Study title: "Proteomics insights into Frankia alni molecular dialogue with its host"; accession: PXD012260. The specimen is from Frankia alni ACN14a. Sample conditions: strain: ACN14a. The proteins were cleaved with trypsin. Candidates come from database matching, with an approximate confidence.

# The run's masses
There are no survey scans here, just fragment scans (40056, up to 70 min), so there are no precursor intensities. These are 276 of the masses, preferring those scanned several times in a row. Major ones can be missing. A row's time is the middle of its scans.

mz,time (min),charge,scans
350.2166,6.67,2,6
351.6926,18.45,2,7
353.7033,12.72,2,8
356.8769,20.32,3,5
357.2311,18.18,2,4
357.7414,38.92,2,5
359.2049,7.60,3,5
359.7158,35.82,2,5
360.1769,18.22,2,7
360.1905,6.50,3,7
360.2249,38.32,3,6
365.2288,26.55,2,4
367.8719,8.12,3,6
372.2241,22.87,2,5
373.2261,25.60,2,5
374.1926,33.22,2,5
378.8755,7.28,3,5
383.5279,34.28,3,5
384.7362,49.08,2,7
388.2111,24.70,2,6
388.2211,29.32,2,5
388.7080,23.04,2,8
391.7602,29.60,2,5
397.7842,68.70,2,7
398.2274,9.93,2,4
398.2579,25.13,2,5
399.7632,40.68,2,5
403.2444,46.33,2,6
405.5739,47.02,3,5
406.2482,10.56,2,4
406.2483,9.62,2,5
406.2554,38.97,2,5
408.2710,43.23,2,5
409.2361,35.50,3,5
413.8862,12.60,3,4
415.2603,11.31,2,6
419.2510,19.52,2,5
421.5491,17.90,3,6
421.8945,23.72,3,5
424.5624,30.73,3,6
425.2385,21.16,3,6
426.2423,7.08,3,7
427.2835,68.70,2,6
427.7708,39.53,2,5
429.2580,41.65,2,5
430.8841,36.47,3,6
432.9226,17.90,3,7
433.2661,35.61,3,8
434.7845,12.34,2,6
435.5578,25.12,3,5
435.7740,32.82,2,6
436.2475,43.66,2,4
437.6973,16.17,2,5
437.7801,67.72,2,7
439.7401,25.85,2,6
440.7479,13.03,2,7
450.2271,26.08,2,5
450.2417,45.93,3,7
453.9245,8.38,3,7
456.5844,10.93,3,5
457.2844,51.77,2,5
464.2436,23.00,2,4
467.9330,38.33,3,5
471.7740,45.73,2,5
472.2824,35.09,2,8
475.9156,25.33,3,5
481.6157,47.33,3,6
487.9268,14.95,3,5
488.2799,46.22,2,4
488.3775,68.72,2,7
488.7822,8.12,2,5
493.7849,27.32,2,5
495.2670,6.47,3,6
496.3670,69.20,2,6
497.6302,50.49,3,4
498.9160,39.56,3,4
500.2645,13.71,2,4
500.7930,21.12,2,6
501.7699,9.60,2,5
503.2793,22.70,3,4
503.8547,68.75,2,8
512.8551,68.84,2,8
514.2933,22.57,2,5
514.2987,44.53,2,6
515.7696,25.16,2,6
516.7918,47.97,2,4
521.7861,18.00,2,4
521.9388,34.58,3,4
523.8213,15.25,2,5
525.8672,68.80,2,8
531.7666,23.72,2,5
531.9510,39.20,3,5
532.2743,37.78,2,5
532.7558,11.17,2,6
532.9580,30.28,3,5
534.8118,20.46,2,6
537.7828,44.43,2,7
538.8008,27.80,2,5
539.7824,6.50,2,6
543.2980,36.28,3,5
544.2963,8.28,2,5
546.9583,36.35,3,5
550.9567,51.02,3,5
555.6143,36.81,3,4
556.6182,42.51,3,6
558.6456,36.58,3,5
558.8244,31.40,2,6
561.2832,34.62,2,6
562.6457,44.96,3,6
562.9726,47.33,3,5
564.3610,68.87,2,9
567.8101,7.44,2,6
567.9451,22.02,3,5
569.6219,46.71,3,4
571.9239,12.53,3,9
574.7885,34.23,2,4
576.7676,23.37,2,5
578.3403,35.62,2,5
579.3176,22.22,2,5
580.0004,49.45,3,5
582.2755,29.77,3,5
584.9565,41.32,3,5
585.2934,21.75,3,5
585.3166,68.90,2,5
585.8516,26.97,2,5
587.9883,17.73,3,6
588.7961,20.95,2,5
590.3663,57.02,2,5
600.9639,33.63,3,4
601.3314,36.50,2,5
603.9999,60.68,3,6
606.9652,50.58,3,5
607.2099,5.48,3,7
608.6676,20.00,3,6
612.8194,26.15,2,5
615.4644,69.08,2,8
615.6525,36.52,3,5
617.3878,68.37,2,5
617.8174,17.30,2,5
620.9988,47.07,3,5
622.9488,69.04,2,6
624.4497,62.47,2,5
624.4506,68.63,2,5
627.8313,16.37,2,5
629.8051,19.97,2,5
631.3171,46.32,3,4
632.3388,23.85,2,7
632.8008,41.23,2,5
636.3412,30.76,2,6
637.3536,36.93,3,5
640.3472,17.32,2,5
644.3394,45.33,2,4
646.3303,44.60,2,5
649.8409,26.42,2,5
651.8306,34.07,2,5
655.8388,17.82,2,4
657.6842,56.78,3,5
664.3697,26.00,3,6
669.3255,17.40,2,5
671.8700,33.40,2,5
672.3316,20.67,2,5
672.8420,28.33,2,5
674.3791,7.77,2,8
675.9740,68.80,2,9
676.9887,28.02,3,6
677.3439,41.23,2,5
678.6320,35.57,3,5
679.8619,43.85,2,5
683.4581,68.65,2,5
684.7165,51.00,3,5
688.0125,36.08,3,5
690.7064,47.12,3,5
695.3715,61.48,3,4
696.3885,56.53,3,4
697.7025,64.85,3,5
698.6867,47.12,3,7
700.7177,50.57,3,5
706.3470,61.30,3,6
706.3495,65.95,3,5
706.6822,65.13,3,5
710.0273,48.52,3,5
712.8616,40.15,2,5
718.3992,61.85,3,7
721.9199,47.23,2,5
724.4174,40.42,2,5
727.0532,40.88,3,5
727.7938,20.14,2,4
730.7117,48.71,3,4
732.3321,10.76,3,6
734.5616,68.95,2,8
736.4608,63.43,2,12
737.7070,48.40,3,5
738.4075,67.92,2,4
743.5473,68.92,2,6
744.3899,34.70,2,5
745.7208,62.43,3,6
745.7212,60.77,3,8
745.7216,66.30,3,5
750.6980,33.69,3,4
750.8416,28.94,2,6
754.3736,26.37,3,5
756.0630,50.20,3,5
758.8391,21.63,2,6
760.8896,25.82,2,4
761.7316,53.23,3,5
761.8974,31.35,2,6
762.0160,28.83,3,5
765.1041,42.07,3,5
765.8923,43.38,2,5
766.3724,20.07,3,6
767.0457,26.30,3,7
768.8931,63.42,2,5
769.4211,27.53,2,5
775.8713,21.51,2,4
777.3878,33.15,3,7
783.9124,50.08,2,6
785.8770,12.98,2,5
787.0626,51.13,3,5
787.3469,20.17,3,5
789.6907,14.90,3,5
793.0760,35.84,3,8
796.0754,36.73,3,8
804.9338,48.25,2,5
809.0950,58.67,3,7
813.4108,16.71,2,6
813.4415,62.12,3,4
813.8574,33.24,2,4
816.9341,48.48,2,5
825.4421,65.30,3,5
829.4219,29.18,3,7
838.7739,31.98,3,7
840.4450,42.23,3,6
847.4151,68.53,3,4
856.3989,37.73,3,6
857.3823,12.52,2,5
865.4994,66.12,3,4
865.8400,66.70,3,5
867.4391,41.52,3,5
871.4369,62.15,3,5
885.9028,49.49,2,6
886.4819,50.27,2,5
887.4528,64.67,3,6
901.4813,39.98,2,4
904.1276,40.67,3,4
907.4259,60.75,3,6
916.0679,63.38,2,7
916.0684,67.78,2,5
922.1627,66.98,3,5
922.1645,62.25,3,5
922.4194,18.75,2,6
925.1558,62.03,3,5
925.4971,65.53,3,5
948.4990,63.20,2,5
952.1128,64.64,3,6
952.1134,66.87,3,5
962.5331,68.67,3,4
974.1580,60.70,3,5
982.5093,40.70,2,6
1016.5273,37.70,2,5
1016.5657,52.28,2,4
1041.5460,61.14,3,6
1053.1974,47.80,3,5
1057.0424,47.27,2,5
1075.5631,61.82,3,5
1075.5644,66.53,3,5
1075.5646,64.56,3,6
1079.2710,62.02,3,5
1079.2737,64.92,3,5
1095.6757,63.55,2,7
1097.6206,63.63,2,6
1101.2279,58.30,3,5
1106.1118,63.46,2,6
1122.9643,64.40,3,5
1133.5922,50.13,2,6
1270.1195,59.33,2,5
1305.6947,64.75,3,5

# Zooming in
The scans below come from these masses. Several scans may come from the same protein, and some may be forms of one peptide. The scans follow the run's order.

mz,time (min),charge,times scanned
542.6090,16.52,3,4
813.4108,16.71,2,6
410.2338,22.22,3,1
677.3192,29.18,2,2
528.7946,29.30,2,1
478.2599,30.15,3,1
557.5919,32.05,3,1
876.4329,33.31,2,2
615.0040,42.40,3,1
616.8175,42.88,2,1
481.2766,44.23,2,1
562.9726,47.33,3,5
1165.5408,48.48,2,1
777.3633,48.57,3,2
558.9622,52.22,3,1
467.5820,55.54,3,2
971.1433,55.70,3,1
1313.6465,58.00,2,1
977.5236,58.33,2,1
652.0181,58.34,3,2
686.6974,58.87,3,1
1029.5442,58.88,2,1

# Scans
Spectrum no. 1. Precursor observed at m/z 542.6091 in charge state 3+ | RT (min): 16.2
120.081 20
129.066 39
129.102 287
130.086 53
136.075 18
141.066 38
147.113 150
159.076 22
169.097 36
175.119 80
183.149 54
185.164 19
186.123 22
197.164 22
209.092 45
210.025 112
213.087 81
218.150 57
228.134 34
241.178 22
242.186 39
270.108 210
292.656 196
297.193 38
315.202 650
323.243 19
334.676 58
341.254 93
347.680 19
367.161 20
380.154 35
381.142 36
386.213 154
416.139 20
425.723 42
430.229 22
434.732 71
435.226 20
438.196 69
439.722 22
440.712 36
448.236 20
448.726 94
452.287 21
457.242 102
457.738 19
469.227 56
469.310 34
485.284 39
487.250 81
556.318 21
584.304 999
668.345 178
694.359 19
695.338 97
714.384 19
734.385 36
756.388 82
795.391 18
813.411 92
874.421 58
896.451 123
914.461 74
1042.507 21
Peak identities: 129.10 -> y1-H2O, 130.09 -> y1-NH3, 141.07 -> int GT-H2O, 147.11 -> y1, 159.08 -> int GT, 169.10 -> int PA, 213.09 -> int DP, 218.15 -> y2, 228.13 -> int VQ, 242.19 -> b2, 270.11 -> int PGD, 292.66 -> y6²⁺, 297.19 -> y3-H2O, 315.20 -> y3, 323.24 -> b3-H2O, 341.25 -> b3, 347.68 -> y7-H2O²⁺, 367.16 -> int PGDP, 416.14 -> int QDGD, 430.23 -> y4, 438.20 -> int PGDPA, 448.73 -> b9-H2O²⁺, 452.29 -> b4-NH3, 469.31 -> b4, 487.25 -> y5, 584.30 -> y6, 695.34 -> y7-NH3, 756.39 -> b7, 813.41 -> b8, 896.45 -> b9-H2O, 914.46 -> b9, 1042.51 -> b10
Proposed peptide: KLVQDGDGTQPGDPAK 0.99

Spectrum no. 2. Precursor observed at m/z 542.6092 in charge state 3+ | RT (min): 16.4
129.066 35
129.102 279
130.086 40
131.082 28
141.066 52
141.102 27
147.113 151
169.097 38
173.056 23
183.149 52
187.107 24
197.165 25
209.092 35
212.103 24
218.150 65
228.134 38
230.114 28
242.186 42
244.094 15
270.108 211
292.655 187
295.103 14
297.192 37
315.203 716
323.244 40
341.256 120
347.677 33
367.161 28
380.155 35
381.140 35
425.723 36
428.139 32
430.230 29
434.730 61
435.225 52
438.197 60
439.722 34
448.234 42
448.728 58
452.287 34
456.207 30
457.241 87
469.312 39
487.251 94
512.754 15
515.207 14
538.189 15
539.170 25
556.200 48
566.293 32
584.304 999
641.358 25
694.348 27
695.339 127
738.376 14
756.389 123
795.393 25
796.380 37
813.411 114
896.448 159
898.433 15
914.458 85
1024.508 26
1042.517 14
Same precursor as scan 1 and at about the same time. Shared peaks include that scan's b10, y1, y2, y3, y4, y5, y6 and y6²⁺.
Peak identities: 129.10 -> y1-H2O, 130.09 -> y1-NH3, 141.10 -> int PA-CO, 147.11 -> y1, 169.10 -> int PA, 173.06 -> int DG, 212.10 -> int TQ-H2O, 218.15 -> y2, 228.13 -> int VQ, 230.11 -> int TQ, 242.19 -> b2, 244.09 -> int QD, 270.11 -> int PGD, 292.66 -> y6²⁺, 297.19 -> y3-H2O, 315.20 -> y3, 323.24 -> b3-H2O, 341.26 -> b3, 347.68 -> y7-H2O²⁺, 367.16 -> int PGDP, 430.23 -> y4, 438.20 -> int PGDPA, 448.73 -> b9-H2O²⁺, 452.29 -> b4-NH3, 469.31 -> b4, 487.25 -> y5, 512.75 -> b10-H2O²⁺, 566.29 -> y6-H2O, 584.30 -> y6, 641.36 -> b6, 694.35 -> y7-H2O, 695.34 -> y7-NH3, 738.38 -> b7-H2O, 756.39 -> b7, 795.39 -> b8-H2O, 796.38 -> b8-NH3, 813.41 -> b8, 896.45 -> b9-H2O, 914.46 -> b9, 1024.51 -> b10-H2O, 1042.52 -> b10
Proposed peptide: KLVQDGDGTQPGDPAK 0.99

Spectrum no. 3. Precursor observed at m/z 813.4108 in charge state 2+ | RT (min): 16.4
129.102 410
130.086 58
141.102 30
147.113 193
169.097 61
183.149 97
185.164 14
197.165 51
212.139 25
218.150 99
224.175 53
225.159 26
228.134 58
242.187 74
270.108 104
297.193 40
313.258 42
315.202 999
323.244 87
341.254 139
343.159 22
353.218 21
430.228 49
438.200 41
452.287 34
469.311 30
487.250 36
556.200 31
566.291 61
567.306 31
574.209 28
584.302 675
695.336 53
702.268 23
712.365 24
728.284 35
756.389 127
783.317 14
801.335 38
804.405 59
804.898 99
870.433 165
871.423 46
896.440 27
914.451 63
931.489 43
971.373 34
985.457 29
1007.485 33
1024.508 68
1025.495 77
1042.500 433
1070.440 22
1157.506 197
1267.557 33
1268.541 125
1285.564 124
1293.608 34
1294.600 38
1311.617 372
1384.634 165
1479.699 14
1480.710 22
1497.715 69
The same neutral mass as scan 2, at another charge and at about the same time. The peaks in common include that scan's b7, b9, y1, y2, y3, y4, y5 and y6.
Peak identities: 129.10 -> y1-H2O, 130.09 -> y1-NH3, 141.10 -> int PA-CO, 147.11 -> y1, 169.10 -> int PA, 218.15 -> y2, 224.18 -> b2-H2O, 225.16 -> b2-NH3, 228.13 -> int VQ, 242.19 -> b2, 270.11 -> int PGD, 297.19 -> y3-H2O, 313.26 -> a3, 315.20 -> y3, 323.24 -> b3-H2O, 341.25 -> b3, 343.16 -> int VQD, 430.23 -> y4, 438.20 -> int PGDPA, 452.29 -> b4-NH3, 469.31 -> b4, 487.25 -> y5, 566.29 -> y6-H2O, 584.30 -> y6, 695.34 -> y7-NH3, 712.37 -> y7, 756.39 -> b7, 804.41 -> p-H2O²⁺, 804.90 -> p-NH3²⁺, 870.43 -> y9, 896.44 -> b9-H2O, 914.45 -> b9, 985.46 -> y10, 1024.51 -> b10-H2O, 1025.50 -> b10-NH3, 1157.51 -> y12, 1267.56 -> y13-H2O, 1268.54 -> y13-NH3, 1285.56 -> y13, 1293.61 -> b13-H2O, 1294.60 -> b13-NH3, 1311.62 -> b13, 1384.63 -> y14, 1479.70 -> b15, 1480.71 -> b15 13C, 1497.72 -> y15
Proposed peptide: KLVQDGDGTQPGDPAK 0.99

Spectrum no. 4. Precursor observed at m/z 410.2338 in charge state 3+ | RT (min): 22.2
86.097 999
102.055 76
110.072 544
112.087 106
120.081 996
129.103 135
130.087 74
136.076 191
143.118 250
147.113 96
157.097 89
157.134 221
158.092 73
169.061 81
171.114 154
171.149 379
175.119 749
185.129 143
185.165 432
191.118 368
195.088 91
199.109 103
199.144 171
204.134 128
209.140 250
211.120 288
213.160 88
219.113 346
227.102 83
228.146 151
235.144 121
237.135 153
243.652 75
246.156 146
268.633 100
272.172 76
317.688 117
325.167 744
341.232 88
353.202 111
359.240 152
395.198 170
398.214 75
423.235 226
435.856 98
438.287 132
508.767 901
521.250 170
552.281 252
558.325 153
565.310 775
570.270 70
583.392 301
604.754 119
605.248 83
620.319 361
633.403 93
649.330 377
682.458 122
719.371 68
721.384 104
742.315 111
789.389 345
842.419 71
Peak identities: 86.10 -> L/I immonium, 112.09 -> R-NH3 immonium, 136.08 -> Y immonium, 158.09 -> y1-NH3, 175.12 -> y1, 185.17 -> a2, 213.16 -> b2, 341.23 -> int LAR, 395.20 -> y7²⁺, 508.77 -> y9²⁺, 565.31 -> y10²⁺, 789.39 -> y7
Proposed peptide: VLARPPAAYDR 0.90

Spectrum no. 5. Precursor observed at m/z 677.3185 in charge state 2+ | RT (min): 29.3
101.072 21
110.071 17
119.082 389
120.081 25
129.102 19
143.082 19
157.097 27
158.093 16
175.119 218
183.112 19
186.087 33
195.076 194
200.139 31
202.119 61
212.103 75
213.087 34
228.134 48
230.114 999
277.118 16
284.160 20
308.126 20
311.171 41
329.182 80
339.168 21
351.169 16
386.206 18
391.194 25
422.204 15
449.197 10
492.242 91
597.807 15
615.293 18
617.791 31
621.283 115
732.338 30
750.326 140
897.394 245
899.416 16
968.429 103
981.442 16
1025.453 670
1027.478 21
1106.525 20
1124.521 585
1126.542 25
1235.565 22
Peak identities: 101.07 -> Q immonium, 120.08 -> F immonium, 129.10 -> int VG-CO, 157.10 -> int VG, 158.09 -> y1-NH3, 175.12 -> y1, 200.14 -> int QV-CO, 202.12 -> a2, 212.10 -> b2-H2O, 213.09 -> b2-NH3, 228.13 -> int QV, 230.11 -> b2, 277.12 -> int FE, 311.17 -> b3-H2O, 329.18 -> b3, 386.21 -> b4, 391.19 -> y3, 449.20 -> y7²⁺, 492.24 -> y4, 617.79 -> y11-H2O²⁺, 621.28 -> y5, 750.33 -> y6, 897.39 -> y7, 968.43 -> y8, 1025.45 -> y9, 1124.52 -> y10
Proposed peptide: TQVGAFEETTDR 0.99

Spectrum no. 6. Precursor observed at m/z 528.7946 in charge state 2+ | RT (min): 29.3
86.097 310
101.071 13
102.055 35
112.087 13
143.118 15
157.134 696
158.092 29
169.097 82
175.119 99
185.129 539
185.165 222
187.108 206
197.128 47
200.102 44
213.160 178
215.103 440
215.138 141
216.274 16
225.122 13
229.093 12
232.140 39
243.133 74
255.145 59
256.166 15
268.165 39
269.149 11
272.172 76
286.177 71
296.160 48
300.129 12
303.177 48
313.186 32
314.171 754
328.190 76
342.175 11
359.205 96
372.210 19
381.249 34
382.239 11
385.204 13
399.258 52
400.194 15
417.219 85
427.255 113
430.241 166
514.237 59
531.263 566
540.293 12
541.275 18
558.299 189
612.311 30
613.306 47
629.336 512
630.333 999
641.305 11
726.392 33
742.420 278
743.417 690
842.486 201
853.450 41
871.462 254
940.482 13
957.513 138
Peak identities: 86.10 -> L/I immonium, 112.09 -> R-NH3 immonium, 158.09 -> y1-NH3, 175.12 -> y1, 185.17 -> int VL-CO, 187.11 -> a2, 213.16 -> int VL, 215.10 -> b2, 229.09 -> int NN, 232.14 -> y2, 286.18 -> a3, 296.16 -> b3-H2O, 300.13 -> int NNA, 303.18 -> y3, 314.17 -> b3, 372.21 -> y7²⁺, 399.26 -> a4, 400.19 -> y4-NH3, 417.22 -> y4, 427.26 -> b4, 514.24 -> y5-NH3, 531.26 -> y5, 613.31 -> y6-NH3, 630.33 -> y6, 726.39 -> y7-NH3, 743.42 -> y7, 842.49 -> y8, 940.48 -> y9-NH3, 957.51 -> y9
Proposed peptide: VDVLVNNAGR 0.99

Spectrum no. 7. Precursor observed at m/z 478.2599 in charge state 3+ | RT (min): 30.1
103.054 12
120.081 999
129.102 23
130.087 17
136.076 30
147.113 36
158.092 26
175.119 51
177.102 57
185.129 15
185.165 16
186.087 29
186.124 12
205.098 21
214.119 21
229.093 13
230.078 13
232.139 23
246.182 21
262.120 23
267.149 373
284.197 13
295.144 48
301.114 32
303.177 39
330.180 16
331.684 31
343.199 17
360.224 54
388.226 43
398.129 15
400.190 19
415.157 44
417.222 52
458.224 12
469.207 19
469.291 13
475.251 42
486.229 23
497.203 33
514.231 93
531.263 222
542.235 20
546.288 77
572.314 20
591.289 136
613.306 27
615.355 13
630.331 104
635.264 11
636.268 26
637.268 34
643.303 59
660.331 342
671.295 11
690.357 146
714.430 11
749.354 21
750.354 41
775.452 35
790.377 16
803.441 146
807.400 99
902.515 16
Compared with scan 6, the neutral mass is about 376.18 Da heavier. Shared peaks include that scan's y1, y2, y3, y4, y5 and y6. Moved by the same mass: that scan's b2 to 591.29 (b5 here), b3 to 690.36 (b6 here), b4 to 803.44 (b7 here).
Peak identities: 136.08 -> Y immonium, 158.09 -> y1-NH3, 175.12 -> y1, 232.14 -> y2, 303.18 -> y3, 400.19 -> y4-NH3, 417.22 -> y4, 531.26 -> y5, 591.29 -> b5, 613.31 -> y6-NH3, 630.33 -> y6, 690.36 -> b6, 803.44 -> b7, 902.52 -> b8
Proposed peptide: YGRVDVLVNNAGR 0.99

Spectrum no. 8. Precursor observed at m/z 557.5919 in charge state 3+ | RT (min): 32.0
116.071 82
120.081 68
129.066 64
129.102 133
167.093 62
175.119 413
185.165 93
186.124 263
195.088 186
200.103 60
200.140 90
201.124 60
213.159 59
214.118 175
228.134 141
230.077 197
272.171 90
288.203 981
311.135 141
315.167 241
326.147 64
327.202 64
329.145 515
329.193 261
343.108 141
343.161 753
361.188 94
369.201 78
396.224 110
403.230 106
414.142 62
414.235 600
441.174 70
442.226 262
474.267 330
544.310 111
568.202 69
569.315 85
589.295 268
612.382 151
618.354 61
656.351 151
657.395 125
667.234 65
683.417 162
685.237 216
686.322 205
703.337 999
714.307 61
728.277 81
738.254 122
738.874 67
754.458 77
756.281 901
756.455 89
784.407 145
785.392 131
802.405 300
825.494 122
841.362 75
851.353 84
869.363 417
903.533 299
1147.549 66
Peak identities: 175.12 -> y1, 185.17 -> int LV-CO, 186.12 -> int VN-CO, 213.16 -> int LV, 214.12 -> int VN, 230.08 -> int ND, 288.20 -> y2, 326.15 -> b3, 327.20 -> int LVN, 329.15 -> int VND, 403.23 -> y3, 441.17 -> b4, 474.27 -> y4, 589.30 -> y5, 667.23 -> b6-H2O, 685.24 -> b6, 703.34 -> y6, 756.28 -> b7, 802.41 -> y7, 851.35 -> b8-H2O, 869.36 -> b8
Proposed peptide: STHDDEALVNDADLR 0.99

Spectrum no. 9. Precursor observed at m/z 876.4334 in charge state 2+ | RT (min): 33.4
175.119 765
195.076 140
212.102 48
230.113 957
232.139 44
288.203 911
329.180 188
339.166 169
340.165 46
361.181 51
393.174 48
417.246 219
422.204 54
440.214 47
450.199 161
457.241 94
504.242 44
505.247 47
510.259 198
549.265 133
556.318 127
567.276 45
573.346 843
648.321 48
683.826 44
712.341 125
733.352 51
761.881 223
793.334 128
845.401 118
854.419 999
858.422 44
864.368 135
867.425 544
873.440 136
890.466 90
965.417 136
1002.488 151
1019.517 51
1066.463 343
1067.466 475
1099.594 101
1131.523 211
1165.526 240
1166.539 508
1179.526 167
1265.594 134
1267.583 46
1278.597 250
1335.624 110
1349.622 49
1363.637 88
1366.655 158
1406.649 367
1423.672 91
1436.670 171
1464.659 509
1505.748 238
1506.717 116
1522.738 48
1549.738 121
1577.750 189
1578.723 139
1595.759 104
Relative to scan 5, this peptide measures about 398.23 Da heavier. The peaks in common include scan 5's b2, b3 and y1. Shifted by that mass, divided by the ion's charge: that scan's y4 to 890.47 (y7 here), y5 to 1019.52 (y8 here), y7²⁺ to 648.32 (y10²⁺ here), y8 to 1366.66 (y11 here), y9 to 1423.67 (y12 here).
Peak identities: 175.12 -> y1, 212.10 -> b2-H2O, 230.11 -> b2, 288.20 -> y2, 329.18 -> b3, 417.25 -> y3, 440.21 -> b5-NH3, 457.24 -> b5, 510.26 -> y8²⁺, 556.32 -> y4-NH3, 573.35 -> y4, 648.32 -> y10²⁺, 683.83 -> y11²⁺, 712.34 -> y12²⁺, 733.35 -> b7, 761.88 -> y13²⁺, 867.43 -> p-H2O²⁺, 873.44 -> y7-NH3, 890.47 -> y7, 1002.49 -> y8-NH3, 1019.52 -> y8, 1131.52 -> y9-NH3, 1179.53 -> b11, 1278.60 -> y10-NH3, 1335.62 -> b12, 1349.62 -> y11-NH3, 1366.66 -> y11, 1406.65 -> y12-NH3, 1423.67 -> y12, 1436.67 -> a13, 1464.66 -> b13, 1505.75 -> y13-NH3, 1522.74 -> y13, 1549.74 -> a14, 1577.75 -> b14
Proposed peptide: TQVGAFEETTDRELR 0.99

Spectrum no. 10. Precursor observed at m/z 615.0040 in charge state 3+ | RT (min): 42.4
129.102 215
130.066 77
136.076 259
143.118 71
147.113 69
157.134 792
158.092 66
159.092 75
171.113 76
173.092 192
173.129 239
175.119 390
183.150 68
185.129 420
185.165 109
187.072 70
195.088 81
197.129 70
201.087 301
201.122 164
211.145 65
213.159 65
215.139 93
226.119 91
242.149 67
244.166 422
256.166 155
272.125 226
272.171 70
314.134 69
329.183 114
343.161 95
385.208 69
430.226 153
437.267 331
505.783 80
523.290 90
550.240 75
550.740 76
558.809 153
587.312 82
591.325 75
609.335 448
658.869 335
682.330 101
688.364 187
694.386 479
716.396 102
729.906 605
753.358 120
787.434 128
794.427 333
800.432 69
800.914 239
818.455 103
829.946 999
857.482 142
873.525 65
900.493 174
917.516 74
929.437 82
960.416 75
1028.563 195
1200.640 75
Peak identities: 143.12 -> int AV-CO, 157.13 -> a2, 158.09 -> y1-NH3, 171.11 -> int AV, 173.09 -> int TA, 173.13 -> int VT-CO, 175.12 -> y1, 185.13 -> b2, 185.17 -> int VI-CO, 201.09 -> int AE, 201.12 -> int VT, 213.16 -> int VI, 242.15 -> int AAV, 256.17 -> b3, 272.13 -> int AEA, 329.18 -> int VTAG, 343.16 -> int AEAA, 385.21 -> b4, 437.27 -> y8²⁺, 523.29 -> y10²⁺, 558.81 -> y11²⁺, 591.33 -> y18³⁺, 609.34 -> y12²⁺, 658.87 -> y13²⁺, 694.39 -> y14²⁺, 729.91 -> y15²⁺, 794.43 -> y16²⁺, 829.95 -> y17²⁺, 873.53 -> y8, 1200.64 -> y12-NH3
Proposed peptide: AIAEAAVTAGDTVIGTARR 0.99

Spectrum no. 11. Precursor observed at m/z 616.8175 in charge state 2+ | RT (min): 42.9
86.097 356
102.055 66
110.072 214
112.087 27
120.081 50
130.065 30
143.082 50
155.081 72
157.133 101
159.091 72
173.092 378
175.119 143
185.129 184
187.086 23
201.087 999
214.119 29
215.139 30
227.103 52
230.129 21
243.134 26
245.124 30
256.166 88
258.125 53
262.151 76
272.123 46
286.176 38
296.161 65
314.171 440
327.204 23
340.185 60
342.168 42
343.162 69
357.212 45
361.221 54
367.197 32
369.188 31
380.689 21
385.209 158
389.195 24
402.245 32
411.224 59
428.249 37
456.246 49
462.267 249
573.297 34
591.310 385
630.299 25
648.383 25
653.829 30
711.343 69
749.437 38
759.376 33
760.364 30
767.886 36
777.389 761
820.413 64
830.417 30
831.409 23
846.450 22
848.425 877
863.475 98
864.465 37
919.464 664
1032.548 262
Peak identities: 86.10 -> L/I immonium, 102.06 -> E immonium, 112.09 -> R-NH3 immonium, 143.08 -> int AA, 157.13 -> int LA-CO, 159.09 -> W immonium, 173.09 -> a2, 175.12 -> y1, 185.13 -> int LA, 201.09 -> b2, 215.14 -> int EL-CO, 230.13 -> int AW-CO, 243.13 -> int EL, 245.12 -> y2-NH3, 256.17 -> int LAA, 258.13 -> int AW, 262.15 -> y2, 286.18 -> a3, 296.16 -> y5²⁺, 314.17 -> b3, 357.21 -> a4, 361.22 -> y3, 367.20 -> b4-H2O, 380.69 -> y6-NH3²⁺, 385.21 -> b4, 389.20 -> y6²⁺, 428.25 -> a5, 456.25 -> b5, 462.27 -> y4, 573.30 -> y5-H2O, 591.31 -> y5, 759.38 -> y6-H2O, 760.36 -> y6-NH3, 777.39 -> y6, 830.42 -> y7-H2O, 848.43 -> y7, 919.46 -> y8, 1032.55 -> y9
Proposed peptide: AELAAWETVSR 0.99

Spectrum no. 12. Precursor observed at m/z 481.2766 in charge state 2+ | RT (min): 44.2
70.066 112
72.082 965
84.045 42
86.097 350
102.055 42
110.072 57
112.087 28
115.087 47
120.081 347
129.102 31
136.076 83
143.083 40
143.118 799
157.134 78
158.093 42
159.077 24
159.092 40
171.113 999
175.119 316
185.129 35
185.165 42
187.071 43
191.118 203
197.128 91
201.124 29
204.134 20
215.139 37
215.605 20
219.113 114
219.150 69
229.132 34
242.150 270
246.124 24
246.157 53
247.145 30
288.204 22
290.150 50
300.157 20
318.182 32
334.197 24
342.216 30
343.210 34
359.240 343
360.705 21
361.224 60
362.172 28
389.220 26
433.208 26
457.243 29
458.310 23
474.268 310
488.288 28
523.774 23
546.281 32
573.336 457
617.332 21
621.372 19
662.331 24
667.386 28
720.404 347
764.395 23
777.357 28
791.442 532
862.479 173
Peak identities: 72.08 -> V immonium, 86.10 -> L/I immonium, 112.09 -> R-NH3 immonium, 115.09 -> int AA-CO, 120.08 -> F immonium, 143.08 -> int AA, 143.12 -> a2, 157.13 -> int LA-CO, 158.09 -> y1-NH3, 171.11 -> b2, 175.12 -> y1, 185.13 -> int LA, 191.12 -> int AF-CO, 219.11 -> int AF, 219.15 -> int FV-CO, 229.13 -> y2-NH3, 242.15 -> b3, 246.16 -> y2, 247.15 -> int FV, 290.15 -> int AAF, 300.16 -> int DLA, 318.18 -> int AFV, 342.22 -> y3-NH3, 359.24 -> y3, 360.71 -> y6²⁺, 361.22 -> a4, 362.17 -> int FVD, 389.22 -> b4, 433.21 -> int AFVD, 457.24 -> y4-NH3, 474.27 -> y4, 488.29 -> b5, 573.34 -> y5, 720.40 -> y6, 791.44 -> y7, 862.48 -> y8
Proposed peptide: VAAFVDLAR 0.99

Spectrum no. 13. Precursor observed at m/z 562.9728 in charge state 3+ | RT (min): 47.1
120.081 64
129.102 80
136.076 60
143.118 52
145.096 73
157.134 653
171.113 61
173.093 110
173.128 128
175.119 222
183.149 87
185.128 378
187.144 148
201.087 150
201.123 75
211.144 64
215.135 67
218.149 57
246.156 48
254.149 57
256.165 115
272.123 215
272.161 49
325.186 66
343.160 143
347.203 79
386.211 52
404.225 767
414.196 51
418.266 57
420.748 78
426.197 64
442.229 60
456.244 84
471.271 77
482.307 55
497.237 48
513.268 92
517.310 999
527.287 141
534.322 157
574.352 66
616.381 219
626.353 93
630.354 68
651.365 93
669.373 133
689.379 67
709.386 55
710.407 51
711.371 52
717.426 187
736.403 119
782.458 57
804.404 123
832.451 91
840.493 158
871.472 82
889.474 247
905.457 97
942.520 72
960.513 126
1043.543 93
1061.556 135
Against scan 10, the neutral mass is about 156.09 Da lighter. Shared peaks include that scan's b2, b3 and y1. Moved by the same mass: scan 10's y8 to 717.43 (y7 here).
Peak identities: 143.12 -> int AV-CO, 145.10 -> int TA-CO, 157.13 -> a2, 171.11 -> int AV, 173.09 -> int TA, 173.13 -> int VT-CO, 175.12 -> y1, 185.13 -> b2, 201.09 -> int AE, 201.12 -> int VT, 246.16 -> y2, 254.15 -> int AVT-H2O, 256.17 -> b3, 272.12 -> int AEA, 272.16 -> int AVT, 343.16 -> int AEAA, 347.20 -> y3, 386.21 -> y4-H2O, 404.23 -> y4, 456.24 -> b5, 517.31 -> y5, 527.29 -> b6, 616.38 -> y6, 626.35 -> b7, 709.39 -> b8-H2O, 717.43 -> y7, 832.45 -> y8, 871.47 -> y9-H2O, 889.47 -> y9, 960.51 -> y10, 1043.54 -> y11-H2O, 1061.56 -> y11
Proposed peptide: AIAEAAVTAGDTVIGTAR 0.99

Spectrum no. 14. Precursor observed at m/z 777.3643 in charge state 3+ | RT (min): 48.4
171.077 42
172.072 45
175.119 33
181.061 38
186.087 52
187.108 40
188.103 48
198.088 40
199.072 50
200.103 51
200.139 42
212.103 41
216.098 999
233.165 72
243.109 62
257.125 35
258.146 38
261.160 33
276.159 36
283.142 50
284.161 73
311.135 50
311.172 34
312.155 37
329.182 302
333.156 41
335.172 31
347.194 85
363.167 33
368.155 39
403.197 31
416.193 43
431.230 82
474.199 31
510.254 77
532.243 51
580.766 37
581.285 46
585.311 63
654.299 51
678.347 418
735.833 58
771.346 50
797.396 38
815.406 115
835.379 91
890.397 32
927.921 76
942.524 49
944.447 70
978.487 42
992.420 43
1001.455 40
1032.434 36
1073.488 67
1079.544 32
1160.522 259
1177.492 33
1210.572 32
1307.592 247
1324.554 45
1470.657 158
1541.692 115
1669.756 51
Peak identities: 186.09 -> int GQ, 188.10 -> a2, 198.09 -> b2-H2O, 199.07 -> b2-NH3, 200.10 -> int GAA, 216.10 -> b2, 233.17 -> int LF-CO, 243.11 -> int GQG, 257.13 -> int QGA, 258.15 -> y2-H2O, 261.16 -> int LF, 276.16 -> y2, 311.17 -> b3-H2O, 312.16 -> b3-NH3, 329.18 -> b3, 333.16 -> int FGQ, 347.19 -> y3, 363.17 -> int GAAY, 403.20 -> int PAYA, 510.25 -> y4, 532.24 -> int PAYAE, 580.77 -> y10²⁺, 654.30 -> y11²⁺, 678.35 -> y6, 735.83 -> y12²⁺, 771.35 -> y13²⁺, 797.40 -> y7-H2O, 815.41 -> y7, 835.38 -> y15²⁺, 890.40 -> y16-H2O²⁺, 927.92 -> y17²⁺, 944.45 -> y8, 1001.46 -> y18²⁺, 1073.49 -> y9, 1160.52 -> y10, 1307.59 -> y11, 1470.66 -> y12, 1541.69 -> y13, 1669.76 -> y15
Proposed peptide: TNLFGQGAAYFSEEHPAYAEK 0.99

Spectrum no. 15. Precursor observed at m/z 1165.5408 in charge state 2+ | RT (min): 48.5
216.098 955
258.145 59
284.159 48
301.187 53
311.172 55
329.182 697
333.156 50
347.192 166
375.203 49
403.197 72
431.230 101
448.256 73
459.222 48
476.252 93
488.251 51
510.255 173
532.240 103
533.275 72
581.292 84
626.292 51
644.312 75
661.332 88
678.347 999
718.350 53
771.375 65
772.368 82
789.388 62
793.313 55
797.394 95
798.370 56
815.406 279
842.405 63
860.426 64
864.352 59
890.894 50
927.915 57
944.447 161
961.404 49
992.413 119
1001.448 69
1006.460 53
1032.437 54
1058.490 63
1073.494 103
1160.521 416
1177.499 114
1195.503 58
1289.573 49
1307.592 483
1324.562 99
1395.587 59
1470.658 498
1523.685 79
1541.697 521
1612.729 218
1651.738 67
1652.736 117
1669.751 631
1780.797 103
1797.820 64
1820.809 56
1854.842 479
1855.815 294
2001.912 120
Same neutral mass as scan 14, at another charge and at about the same time. The peaks in common include that scan's y9, y10, y11, y12, y13, y15, y17²⁺ and y18²⁺.
Peak identities: 216.10 -> b2, 258.15 -> y2-H2O, 301.19 -> a3, 311.17 -> b3-H2O, 329.18 -> b3, 333.16 -> int FGQ, 347.19 -> y3, 375.20 -> int NLF, 403.20 -> int PAYA, 448.26 -> a4, 459.22 -> b4-NH3, 476.25 -> b4, 510.26 -> y4, 532.24 -> int PAYAE, 533.28 -> b5, 581.29 -> y5, 644.31 -> b6-NH3, 661.33 -> b6, 678.35 -> y6, 718.35 -> b7, 771.38 -> b8-H2O, 772.37 -> b8-NH3, 789.39 -> b8, 797.39 -> y7-H2O, 798.37 -> y7-NH3, 815.41 -> y7, 842.41 -> b9-H2O, 860.43 -> b9, 890.89 -> y16-NH3²⁺, 927.92 -> y17²⁺, 944.45 -> y8, 1001.45 -> y18²⁺, 1006.46 -> b10-NH3, 1073.49 -> y9, 1160.52 -> y10, 1289.57 -> y11-H2O, 1307.59 -> y11, 1470.66 -> y12, 1523.69 -> y13-H2O, 1541.70 -> y13, 1612.73 -> y14, 1651.74 -> y15-H2O, 1652.74 -> b15, 1669.75 -> y15, 1780.80 -> y16-NH3, 1797.82 -> y16, 1820.81 -> b17, 1854.84 -> y17, 2001.91 -> y18
Proposed peptide: TNLFGQGAAYFSEEHPAYAEK 0.99

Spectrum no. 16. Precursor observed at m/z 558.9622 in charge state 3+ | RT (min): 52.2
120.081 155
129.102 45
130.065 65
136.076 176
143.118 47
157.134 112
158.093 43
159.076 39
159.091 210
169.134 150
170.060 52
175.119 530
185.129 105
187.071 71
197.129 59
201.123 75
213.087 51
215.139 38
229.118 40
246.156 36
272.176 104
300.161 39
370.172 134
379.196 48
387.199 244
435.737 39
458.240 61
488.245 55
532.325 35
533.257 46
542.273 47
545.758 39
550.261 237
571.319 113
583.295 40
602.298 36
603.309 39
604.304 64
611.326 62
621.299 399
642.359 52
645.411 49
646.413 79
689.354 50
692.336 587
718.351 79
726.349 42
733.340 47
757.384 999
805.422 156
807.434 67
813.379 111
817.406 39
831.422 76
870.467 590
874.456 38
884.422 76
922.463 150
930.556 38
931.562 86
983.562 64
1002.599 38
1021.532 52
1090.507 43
Peak identities: 136.08 -> Y immonium, 157.13 -> int AL-CO, 158.09 -> y1-NH3, 159.08 -> int AD-CO, 175.12 -> y1, 185.13 -> int AL, 187.07 -> int AD, 201.12 -> int DL-CO, 213.09 -> int PD, 229.12 -> int DL, 370.17 -> b3-NH3, 379.20 -> b7²⁺, 387.20 -> b3, 435.74 -> b8²⁺, 458.24 -> b4, 550.26 -> y4, 571.32 -> b5, 621.30 -> y5, 642.36 -> b6, 692.34 -> y6, 757.38 -> b7, 805.42 -> y7, 870.47 -> b8
Proposed peptide: RTEALADLLAAYPDR 0.90

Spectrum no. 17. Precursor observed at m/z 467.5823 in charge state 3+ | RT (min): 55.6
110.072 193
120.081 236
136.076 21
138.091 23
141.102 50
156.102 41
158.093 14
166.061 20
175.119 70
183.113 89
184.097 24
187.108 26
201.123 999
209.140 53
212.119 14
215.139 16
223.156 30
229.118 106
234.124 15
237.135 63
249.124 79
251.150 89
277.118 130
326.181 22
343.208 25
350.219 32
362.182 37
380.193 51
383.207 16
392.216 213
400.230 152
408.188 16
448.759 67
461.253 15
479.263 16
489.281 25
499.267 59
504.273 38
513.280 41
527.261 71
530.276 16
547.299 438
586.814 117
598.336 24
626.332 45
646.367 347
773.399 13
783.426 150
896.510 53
Peak identities: 110.07 -> H immonium, 120.08 -> F immonium, 158.09 -> y1-NH3, 175.12 -> y1, 201.12 -> a2, 209.14 -> int HV-CO, 223.16 -> int LH-CO, 229.12 -> b2, 237.14 -> int HV, 249.12 -> int FE-CO, 251.15 -> int LH, 277.12 -> int FE, 326.18 -> y3-NH3, 343.21 -> y3, 350.22 -> int LHV, 362.18 -> int ELH-H2O, 380.19 -> int ELH, 383.21 -> y4-NH3, 392.22 -> y7²⁺, 400.23 -> y4, 448.76 -> y8²⁺, 479.26 -> int ELHV, 504.27 -> y9-H2O²⁺, 513.28 -> y9²⁺, 527.26 -> int FELH, 530.28 -> y5-NH3, 547.30 -> y5, 586.81 -> y10²⁺, 646.37 -> y6, 783.43 -> y7, 896.51 -> y8
Proposed peptide: DLFELHVFGPAR 0.99

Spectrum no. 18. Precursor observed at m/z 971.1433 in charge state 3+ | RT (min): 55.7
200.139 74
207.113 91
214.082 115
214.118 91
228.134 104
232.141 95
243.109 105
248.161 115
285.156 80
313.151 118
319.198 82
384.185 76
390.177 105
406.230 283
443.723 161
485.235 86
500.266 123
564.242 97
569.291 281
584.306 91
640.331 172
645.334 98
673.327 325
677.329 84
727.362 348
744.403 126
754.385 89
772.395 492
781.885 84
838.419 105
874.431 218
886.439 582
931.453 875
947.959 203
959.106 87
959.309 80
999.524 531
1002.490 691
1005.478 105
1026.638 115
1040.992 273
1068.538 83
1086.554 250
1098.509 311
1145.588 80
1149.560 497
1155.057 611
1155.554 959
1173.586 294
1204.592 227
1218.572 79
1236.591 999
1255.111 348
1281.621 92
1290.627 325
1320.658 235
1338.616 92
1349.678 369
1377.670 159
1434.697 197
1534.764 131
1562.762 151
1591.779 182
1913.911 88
Peak identities: 200.14 -> int NI-CO, 214.12 -> int VN, 228.13 -> int NI, 243.11 -> int GGQ, 248.16 -> y2, 319.20 -> y3, 390.18 -> int FGGQ, 406.23 -> y4, 443.72 -> b9²⁺, 500.27 -> b10²⁺, 569.29 -> y5, 640.33 -> y6, 645.33 -> a7, 673.33 -> b7, 727.36 -> y7, 744.40 -> a8, 754.39 -> b8-H2O, 772.40 -> b8, 781.89 -> b16²⁺, 838.42 -> b17²⁺, 874.43 -> y8, 886.44 -> b9, 931.45 -> y9, 947.96 -> y19-H2O²⁺, 999.52 -> b10, 1002.49 -> y10, 1068.54 -> b11-H2O, 1086.55 -> b11, 1145.59 -> a12, 1149.56 -> y11, 1173.59 -> b12, 1204.59 -> y24-NH3²⁺, 1218.57 -> y12-H2O, 1236.59 -> y12, 1320.66 -> b13, 1349.68 -> y13, 1377.67 -> b14, 1434.70 -> b15, 1534.76 -> y15, 1562.76 -> b16, 1591.78 -> y16
Proposed peptide: ERGSGSVVNISSFGGQLSFAGFSAYSATK 0.99

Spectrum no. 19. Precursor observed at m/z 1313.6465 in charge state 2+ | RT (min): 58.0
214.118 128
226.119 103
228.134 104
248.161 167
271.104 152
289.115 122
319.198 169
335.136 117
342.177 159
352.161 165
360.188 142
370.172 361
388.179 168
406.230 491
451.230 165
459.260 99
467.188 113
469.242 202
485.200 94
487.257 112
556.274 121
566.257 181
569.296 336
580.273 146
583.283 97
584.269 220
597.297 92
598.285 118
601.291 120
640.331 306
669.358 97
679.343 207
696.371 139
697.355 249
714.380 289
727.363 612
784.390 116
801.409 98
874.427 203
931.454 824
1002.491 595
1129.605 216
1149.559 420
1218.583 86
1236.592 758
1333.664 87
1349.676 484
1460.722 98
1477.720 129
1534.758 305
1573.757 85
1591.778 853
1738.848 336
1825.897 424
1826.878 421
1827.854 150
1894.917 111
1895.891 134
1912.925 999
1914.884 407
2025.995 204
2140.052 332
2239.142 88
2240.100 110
Against scan 18, this peptide measures about 285.13 Da lighter. Recurring here: that scan's y7, y8, y9, y10, y12, y13, y15 and y16. Shifted by that mass: that scan's b8 to 487.26 (b6 here), b10 to 714.38 (b8 here), b11 to 801.41 (b9 here), b15 to 1149.56 (b13 here).
Peak identities: 214.12 -> int VN, 228.13 -> int NI, 248.16 -> y2, 271.10 -> b4-H2O, 289.12 -> b4, 319.20 -> y3, 360.19 -> a5, 370.17 -> b5-H2O, 388.18 -> b5, 406.23 -> y4, 459.26 -> a6, 469.24 -> b6-H2O, 487.26 -> b6, 569.30 -> y5, 583.28 -> b7-H2O, 584.27 -> b7-NH3, 601.29 -> b7, 640.33 -> y6, 696.37 -> b8-H2O, 697.36 -> b8-NH3, 714.38 -> b8, 727.36 -> y7, 784.39 -> b9-NH3, 801.41 -> b9, 874.43 -> y8, 931.45 -> y9, 1002.49 -> y10, 1149.56 -> b13, 1218.58 -> y12-H2O, 1236.59 -> y12, 1349.68 -> y13, 1477.72 -> b16, 1534.76 -> y15, 1573.76 -> y16-H2O, 1591.78 -> y16, 1738.85 -> y17, 1895.89 -> y19-NH3, 1912.93 -> y19, 2026.00 -> y20, 2140.05 -> y21
Proposed peptide: GSGSVVNISSFGGQLSFAGFSAYSATK 0.99

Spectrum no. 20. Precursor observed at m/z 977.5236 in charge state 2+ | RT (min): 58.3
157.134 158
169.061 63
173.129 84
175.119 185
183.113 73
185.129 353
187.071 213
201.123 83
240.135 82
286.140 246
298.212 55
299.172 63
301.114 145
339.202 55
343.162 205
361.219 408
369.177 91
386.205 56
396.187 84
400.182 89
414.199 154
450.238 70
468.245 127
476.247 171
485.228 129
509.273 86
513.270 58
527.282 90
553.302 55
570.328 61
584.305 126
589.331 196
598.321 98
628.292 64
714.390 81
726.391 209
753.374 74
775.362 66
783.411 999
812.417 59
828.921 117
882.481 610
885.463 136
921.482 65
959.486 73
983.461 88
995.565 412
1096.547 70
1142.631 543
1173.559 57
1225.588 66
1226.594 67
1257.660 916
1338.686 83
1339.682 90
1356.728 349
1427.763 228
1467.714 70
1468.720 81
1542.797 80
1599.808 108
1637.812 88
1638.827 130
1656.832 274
Peak identities: 157.13 -> a2, 175.12 -> y1, 185.13 -> b2, 298.21 -> b3, 299.17 -> int ALGG, 301.11 -> int GGDA, 343.16 -> int LGGD, 361.22 -> y3, 476.25 -> y4, 509.27 -> b6-H2O, 527.28 -> b6, 570.33 -> a7, 589.33 -> y5, 598.32 -> b7, 714.39 -> y13²⁺, 726.39 -> y6, 783.41 -> y7, 812.42 -> b9, 828.92 -> y16²⁺, 882.48 -> y8, 885.46 -> y17²⁺, 959.49 -> b10, 995.57 -> y9, 1142.63 -> y10, 1257.66 -> y11, 1356.73 -> y12, 1427.76 -> y13, 1542.80 -> y14, 1599.81 -> y15, 1638.83 -> y16-H2O, 1656.83 -> y16
Proposed peptide: LALGGDAVDFLVGHLDSVR 0.99
Apparently also in the isolation window: EGVVTVEESNTFGLELELTEGMRFDK [z=3] - 187.07 -> b2, 286.14 -> b3, 753.37 -> y6, 983.46 -> y8, 1096.55 -> y9, 1225.59 -> y10, 1467.71 -> y12, 1637.81 -> y14

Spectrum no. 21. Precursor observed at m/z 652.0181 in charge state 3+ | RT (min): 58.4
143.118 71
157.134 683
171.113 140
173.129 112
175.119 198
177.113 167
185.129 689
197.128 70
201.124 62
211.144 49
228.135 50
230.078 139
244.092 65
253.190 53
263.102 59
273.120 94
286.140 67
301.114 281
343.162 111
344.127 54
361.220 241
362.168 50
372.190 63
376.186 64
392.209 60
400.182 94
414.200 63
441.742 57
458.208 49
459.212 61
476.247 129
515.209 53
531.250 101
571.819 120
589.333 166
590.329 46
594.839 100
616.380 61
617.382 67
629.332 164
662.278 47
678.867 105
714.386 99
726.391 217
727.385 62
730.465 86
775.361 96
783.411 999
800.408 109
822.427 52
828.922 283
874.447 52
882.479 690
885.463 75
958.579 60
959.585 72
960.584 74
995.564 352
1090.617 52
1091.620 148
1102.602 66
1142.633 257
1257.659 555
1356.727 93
The same neutral mass as scan 20, in a different charge state and at about the same time. Recurring here: that scan's y8, y9, y10, y11, y12, y13²⁺, y16²⁺ and y17²⁺.
Peak identities: 143.12 -> int LG-CO, 157.13 -> a2, 171.11 -> int LG, 175.12 -> y1, 185.13 -> b2, 228.14 -> int LGG, 230.08 -> int GGD, 244.09 -> int GDA, 263.10 -> int DF, 286.14 -> int DAV, 301.11 -> int GGDA, 343.16 -> int LGGD, 361.22 -> y3, 362.17 -> int VDF, 376.19 -> int DFL, 392.21 -> y7²⁺, 441.74 -> y8²⁺, 476.25 -> y4, 571.82 -> y10²⁺, 589.33 -> y5, 629.33 -> y11²⁺, 678.87 -> y12²⁺, 714.39 -> y13²⁺, 726.39 -> y6, 783.41 -> y7, 800.41 -> y15²⁺, 828.92 -> y16²⁺, 882.48 -> y8, 885.46 -> y17²⁺, 995.56 -> y9, 1142.63 -> y10, 1257.66 -> y11, 1356.73 -> y12
Proposed peptide: LALGGDAVDFLVGHLDSVR 0.99

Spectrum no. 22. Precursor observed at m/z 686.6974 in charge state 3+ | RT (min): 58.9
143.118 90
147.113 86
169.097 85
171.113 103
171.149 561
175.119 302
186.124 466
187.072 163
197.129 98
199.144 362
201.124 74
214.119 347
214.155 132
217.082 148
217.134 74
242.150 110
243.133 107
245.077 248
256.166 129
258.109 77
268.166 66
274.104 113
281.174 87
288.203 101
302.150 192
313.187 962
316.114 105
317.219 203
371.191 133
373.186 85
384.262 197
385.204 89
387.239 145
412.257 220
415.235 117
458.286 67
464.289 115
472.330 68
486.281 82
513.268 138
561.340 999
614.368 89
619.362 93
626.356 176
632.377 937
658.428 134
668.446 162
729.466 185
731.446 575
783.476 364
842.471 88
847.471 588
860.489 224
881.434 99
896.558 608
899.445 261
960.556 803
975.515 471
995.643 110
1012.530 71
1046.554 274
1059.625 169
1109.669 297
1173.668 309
Peak identities: 147.11 -> y1, 242.15 -> int GLA, 256.17 -> b3, 268.17 -> int VAP, 274.10 -> int SEG, 281.17 -> y5²⁺, 302.15 -> int PFG, 316.11 -> int ADE, 317.22 -> y3, 371.19 -> int LEQ, 373.19 -> int APFG, 385.20 -> b4, 415.24 -> int VAPF, 464.29 -> y4, 513.27 -> b5, 561.34 -> y5, 626.36 -> b6, 632.38 -> y6, 731.45 -> y7, 842.47 -> y8-H2O, 860.49 -> y8, 881.43 -> b9-H2O, 899.45 -> b9, 975.52 -> y9, 1012.53 -> b10, 1046.55 -> y10
Proposed peptide: AALEQLSEGLADEVAPFGIK 0.99

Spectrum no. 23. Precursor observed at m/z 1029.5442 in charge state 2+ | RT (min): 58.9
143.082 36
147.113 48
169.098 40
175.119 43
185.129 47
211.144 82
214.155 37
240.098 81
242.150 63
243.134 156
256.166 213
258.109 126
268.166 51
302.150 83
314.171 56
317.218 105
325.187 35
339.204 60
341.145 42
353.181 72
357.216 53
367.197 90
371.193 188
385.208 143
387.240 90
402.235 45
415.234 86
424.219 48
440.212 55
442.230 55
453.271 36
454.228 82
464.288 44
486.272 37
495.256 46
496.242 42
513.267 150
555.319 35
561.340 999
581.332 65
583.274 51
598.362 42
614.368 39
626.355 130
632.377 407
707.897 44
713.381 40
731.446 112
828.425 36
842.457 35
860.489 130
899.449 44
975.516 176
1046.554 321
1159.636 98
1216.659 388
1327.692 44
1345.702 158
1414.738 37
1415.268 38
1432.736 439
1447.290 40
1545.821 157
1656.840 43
The same neutral mass as scan 22, at another charge and at about the same time. The peaks in common include scan 22's y3, y4, y5, y6, y7, y8, y9 and y10.
Peak identities: 143.08 -> b2, 147.11 -> y1, 169.10 -> int AP, 185.13 -> int AL, 214.16 -> int QL-CO, 240.10 -> int EQ-H2O, 242.15 -> int QL, 243.13 -> int LE, 256.17 -> b3, 258.11 -> int EQ, 268.17 -> int VAP, 302.15 -> int PFG, 314.17 -> int ALE, 317.22 -> y3, 353.18 -> int LEQ-H2O, 357.22 -> a4, 367.20 -> b4-H2O, 371.19 -> int LEQ, 385.21 -> b4, 415.23 -> int VAPF, 442.23 -> int ALEQ, 464.29 -> y4, 495.26 -> b5-H2O, 496.24 -> b5-NH3, 513.27 -> b5, 561.34 -> y5, 626.36 -> b6, 632.38 -> y6, 713.38 -> b7, 731.45 -> y7, 860.49 -> y8, 899.45 -> b9, 975.52 -> y9, 1046.55 -> y10, 1159.64 -> y11, 1216.66 -> y12, 1327.69 -> y13-H2O, 1345.70 -> y13, 1432.74 -> y14, 1545.82 -> y15, 1656.84 -> y16-NH3
Proposed peptide: AALEQLSEGLADEVAPFGIK 0.99

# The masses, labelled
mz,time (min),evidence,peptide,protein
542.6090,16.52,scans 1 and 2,KLVQDGDGTQPGDPAK,3-ketoacyl-acyl carrier protein oxidoreductase (Partial match) (Q0RJM7)
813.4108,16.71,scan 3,KLVQDGDGTQPGDPAK,3-ketoacyl-acyl carrier protein oxidoreductase (Partial match) (Q0RJM7)
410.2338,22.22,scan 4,VLARPPAAYDR,HD domain-containing protein (Q0RS71)
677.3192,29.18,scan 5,TQVGAFEETTDR,3-ketoacyl-acyl carrier protein oxidoreductase (Partial match) (Q0RJM7)
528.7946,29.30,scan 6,VDVLVNNAGR,3-ketoacyl-acyl carrier protein oxidoreductase (Partial match) (Q0RJM7)
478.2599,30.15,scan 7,YGRVDVLVNNAGR,3-ketoacyl-acyl carrier protein oxidoreductase (Partial match) (Q0RJM7)
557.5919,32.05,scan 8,STHDDEALVNDADLR,HD domain-containing protein (Q0RS71)
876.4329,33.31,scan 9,TQVGAFEETTDRELR,3-ketoacyl-acyl carrier protein oxidoreductase (Partial match) (Q0RJM7)
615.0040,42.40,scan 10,AIAEAAVTAGDTVIGTARR,3-ketoacyl-acyl carrier protein oxidoreductase (Partial match) (Q0RJM7)
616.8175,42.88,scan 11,AELAAWETVSR,3-ketoacyl-acyl carrier protein oxidoreductase (Partial match) (Q0RJM7)
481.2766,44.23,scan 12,VAAFVDLAR,HD domain-containing protein (Q0RS71)
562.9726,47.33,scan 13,AIAEAAVTAGDTVIGTAR,3-ketoacyl-acyl carrier protein oxidoreductase (Partial match) (Q0RJM7)
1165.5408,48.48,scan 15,TNLFGQGAAYFSEEHPAYAEK,3-ketoacyl-acyl carrier protein oxidoreductase (Partial match) (Q0RJM7)
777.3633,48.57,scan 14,TNLFGQGAAYFSEEHPAYAEK,3-ketoacyl-acyl carrier protein oxidoreductase (Partial match) (Q0RJM7)
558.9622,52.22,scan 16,RTEALADLLAAYPDR,3-ketoacyl-acyl carrier protein oxidoreductase (Partial match) (Q0RJM7)
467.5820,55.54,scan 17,DLFELHVFGPAR,3-ketoacyl-acyl carrier protein oxidoreductase (Partial match) (Q0RJM7)
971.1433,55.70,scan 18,ERGSGSVVNISSFGGQLSFAGFSAYSATK,3-ketoacyl-acyl carrier protein oxidoreductase (Partial match) (Q0RJM7)
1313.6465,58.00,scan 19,GSGSVVNISSFGGQLSFAGFSAYSATK,3-ketoacyl-acyl carrier protein oxidoreductase (Partial match) (Q0RJM7)
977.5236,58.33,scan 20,LALGGDAVDFLVGHLDSVR,3-ketoacyl-acyl carrier protein oxidoreductase (Partial match) (Q0RJM7)
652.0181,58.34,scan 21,LALGGDAVDFLVGHLDSVR,3-ketoacyl-acyl carrier protein oxidoreductase (Partial match) (Q0RJM7)
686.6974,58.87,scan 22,AALEQLSEGLADEVAPFGIK,3-ketoacyl-acyl carrier protein oxidoreductase (Partial match) (Q0RJM7)
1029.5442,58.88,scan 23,AALEQLSEGLADEVAPFGIK,3-ketoacyl-acyl carrier protein oxidoreductase (Partial match) (Q0RJM7)

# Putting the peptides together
- Scans 1, 2, 3, 5, 6, 7, 9, 10, 11, 13, 14, 15, 16, 17, 18, 19, 20, 21, 22 and 23: 15 peptides of 3-ketoacyl-acyl carrier protein oxidoreductase (Partial match) (FRAAL3642, Q0RJM7). These scans cover residues 143-175, 200-239, 250-298, 309-329, 335-350 and 368-397 of its 404 residues.
- Scans 4, 8 and 12: 3 peptides of HD domain-containing protein (FRAAL0928, Q0RS71). These scans cover residues 37-45 and 141-166 of its 233 residues.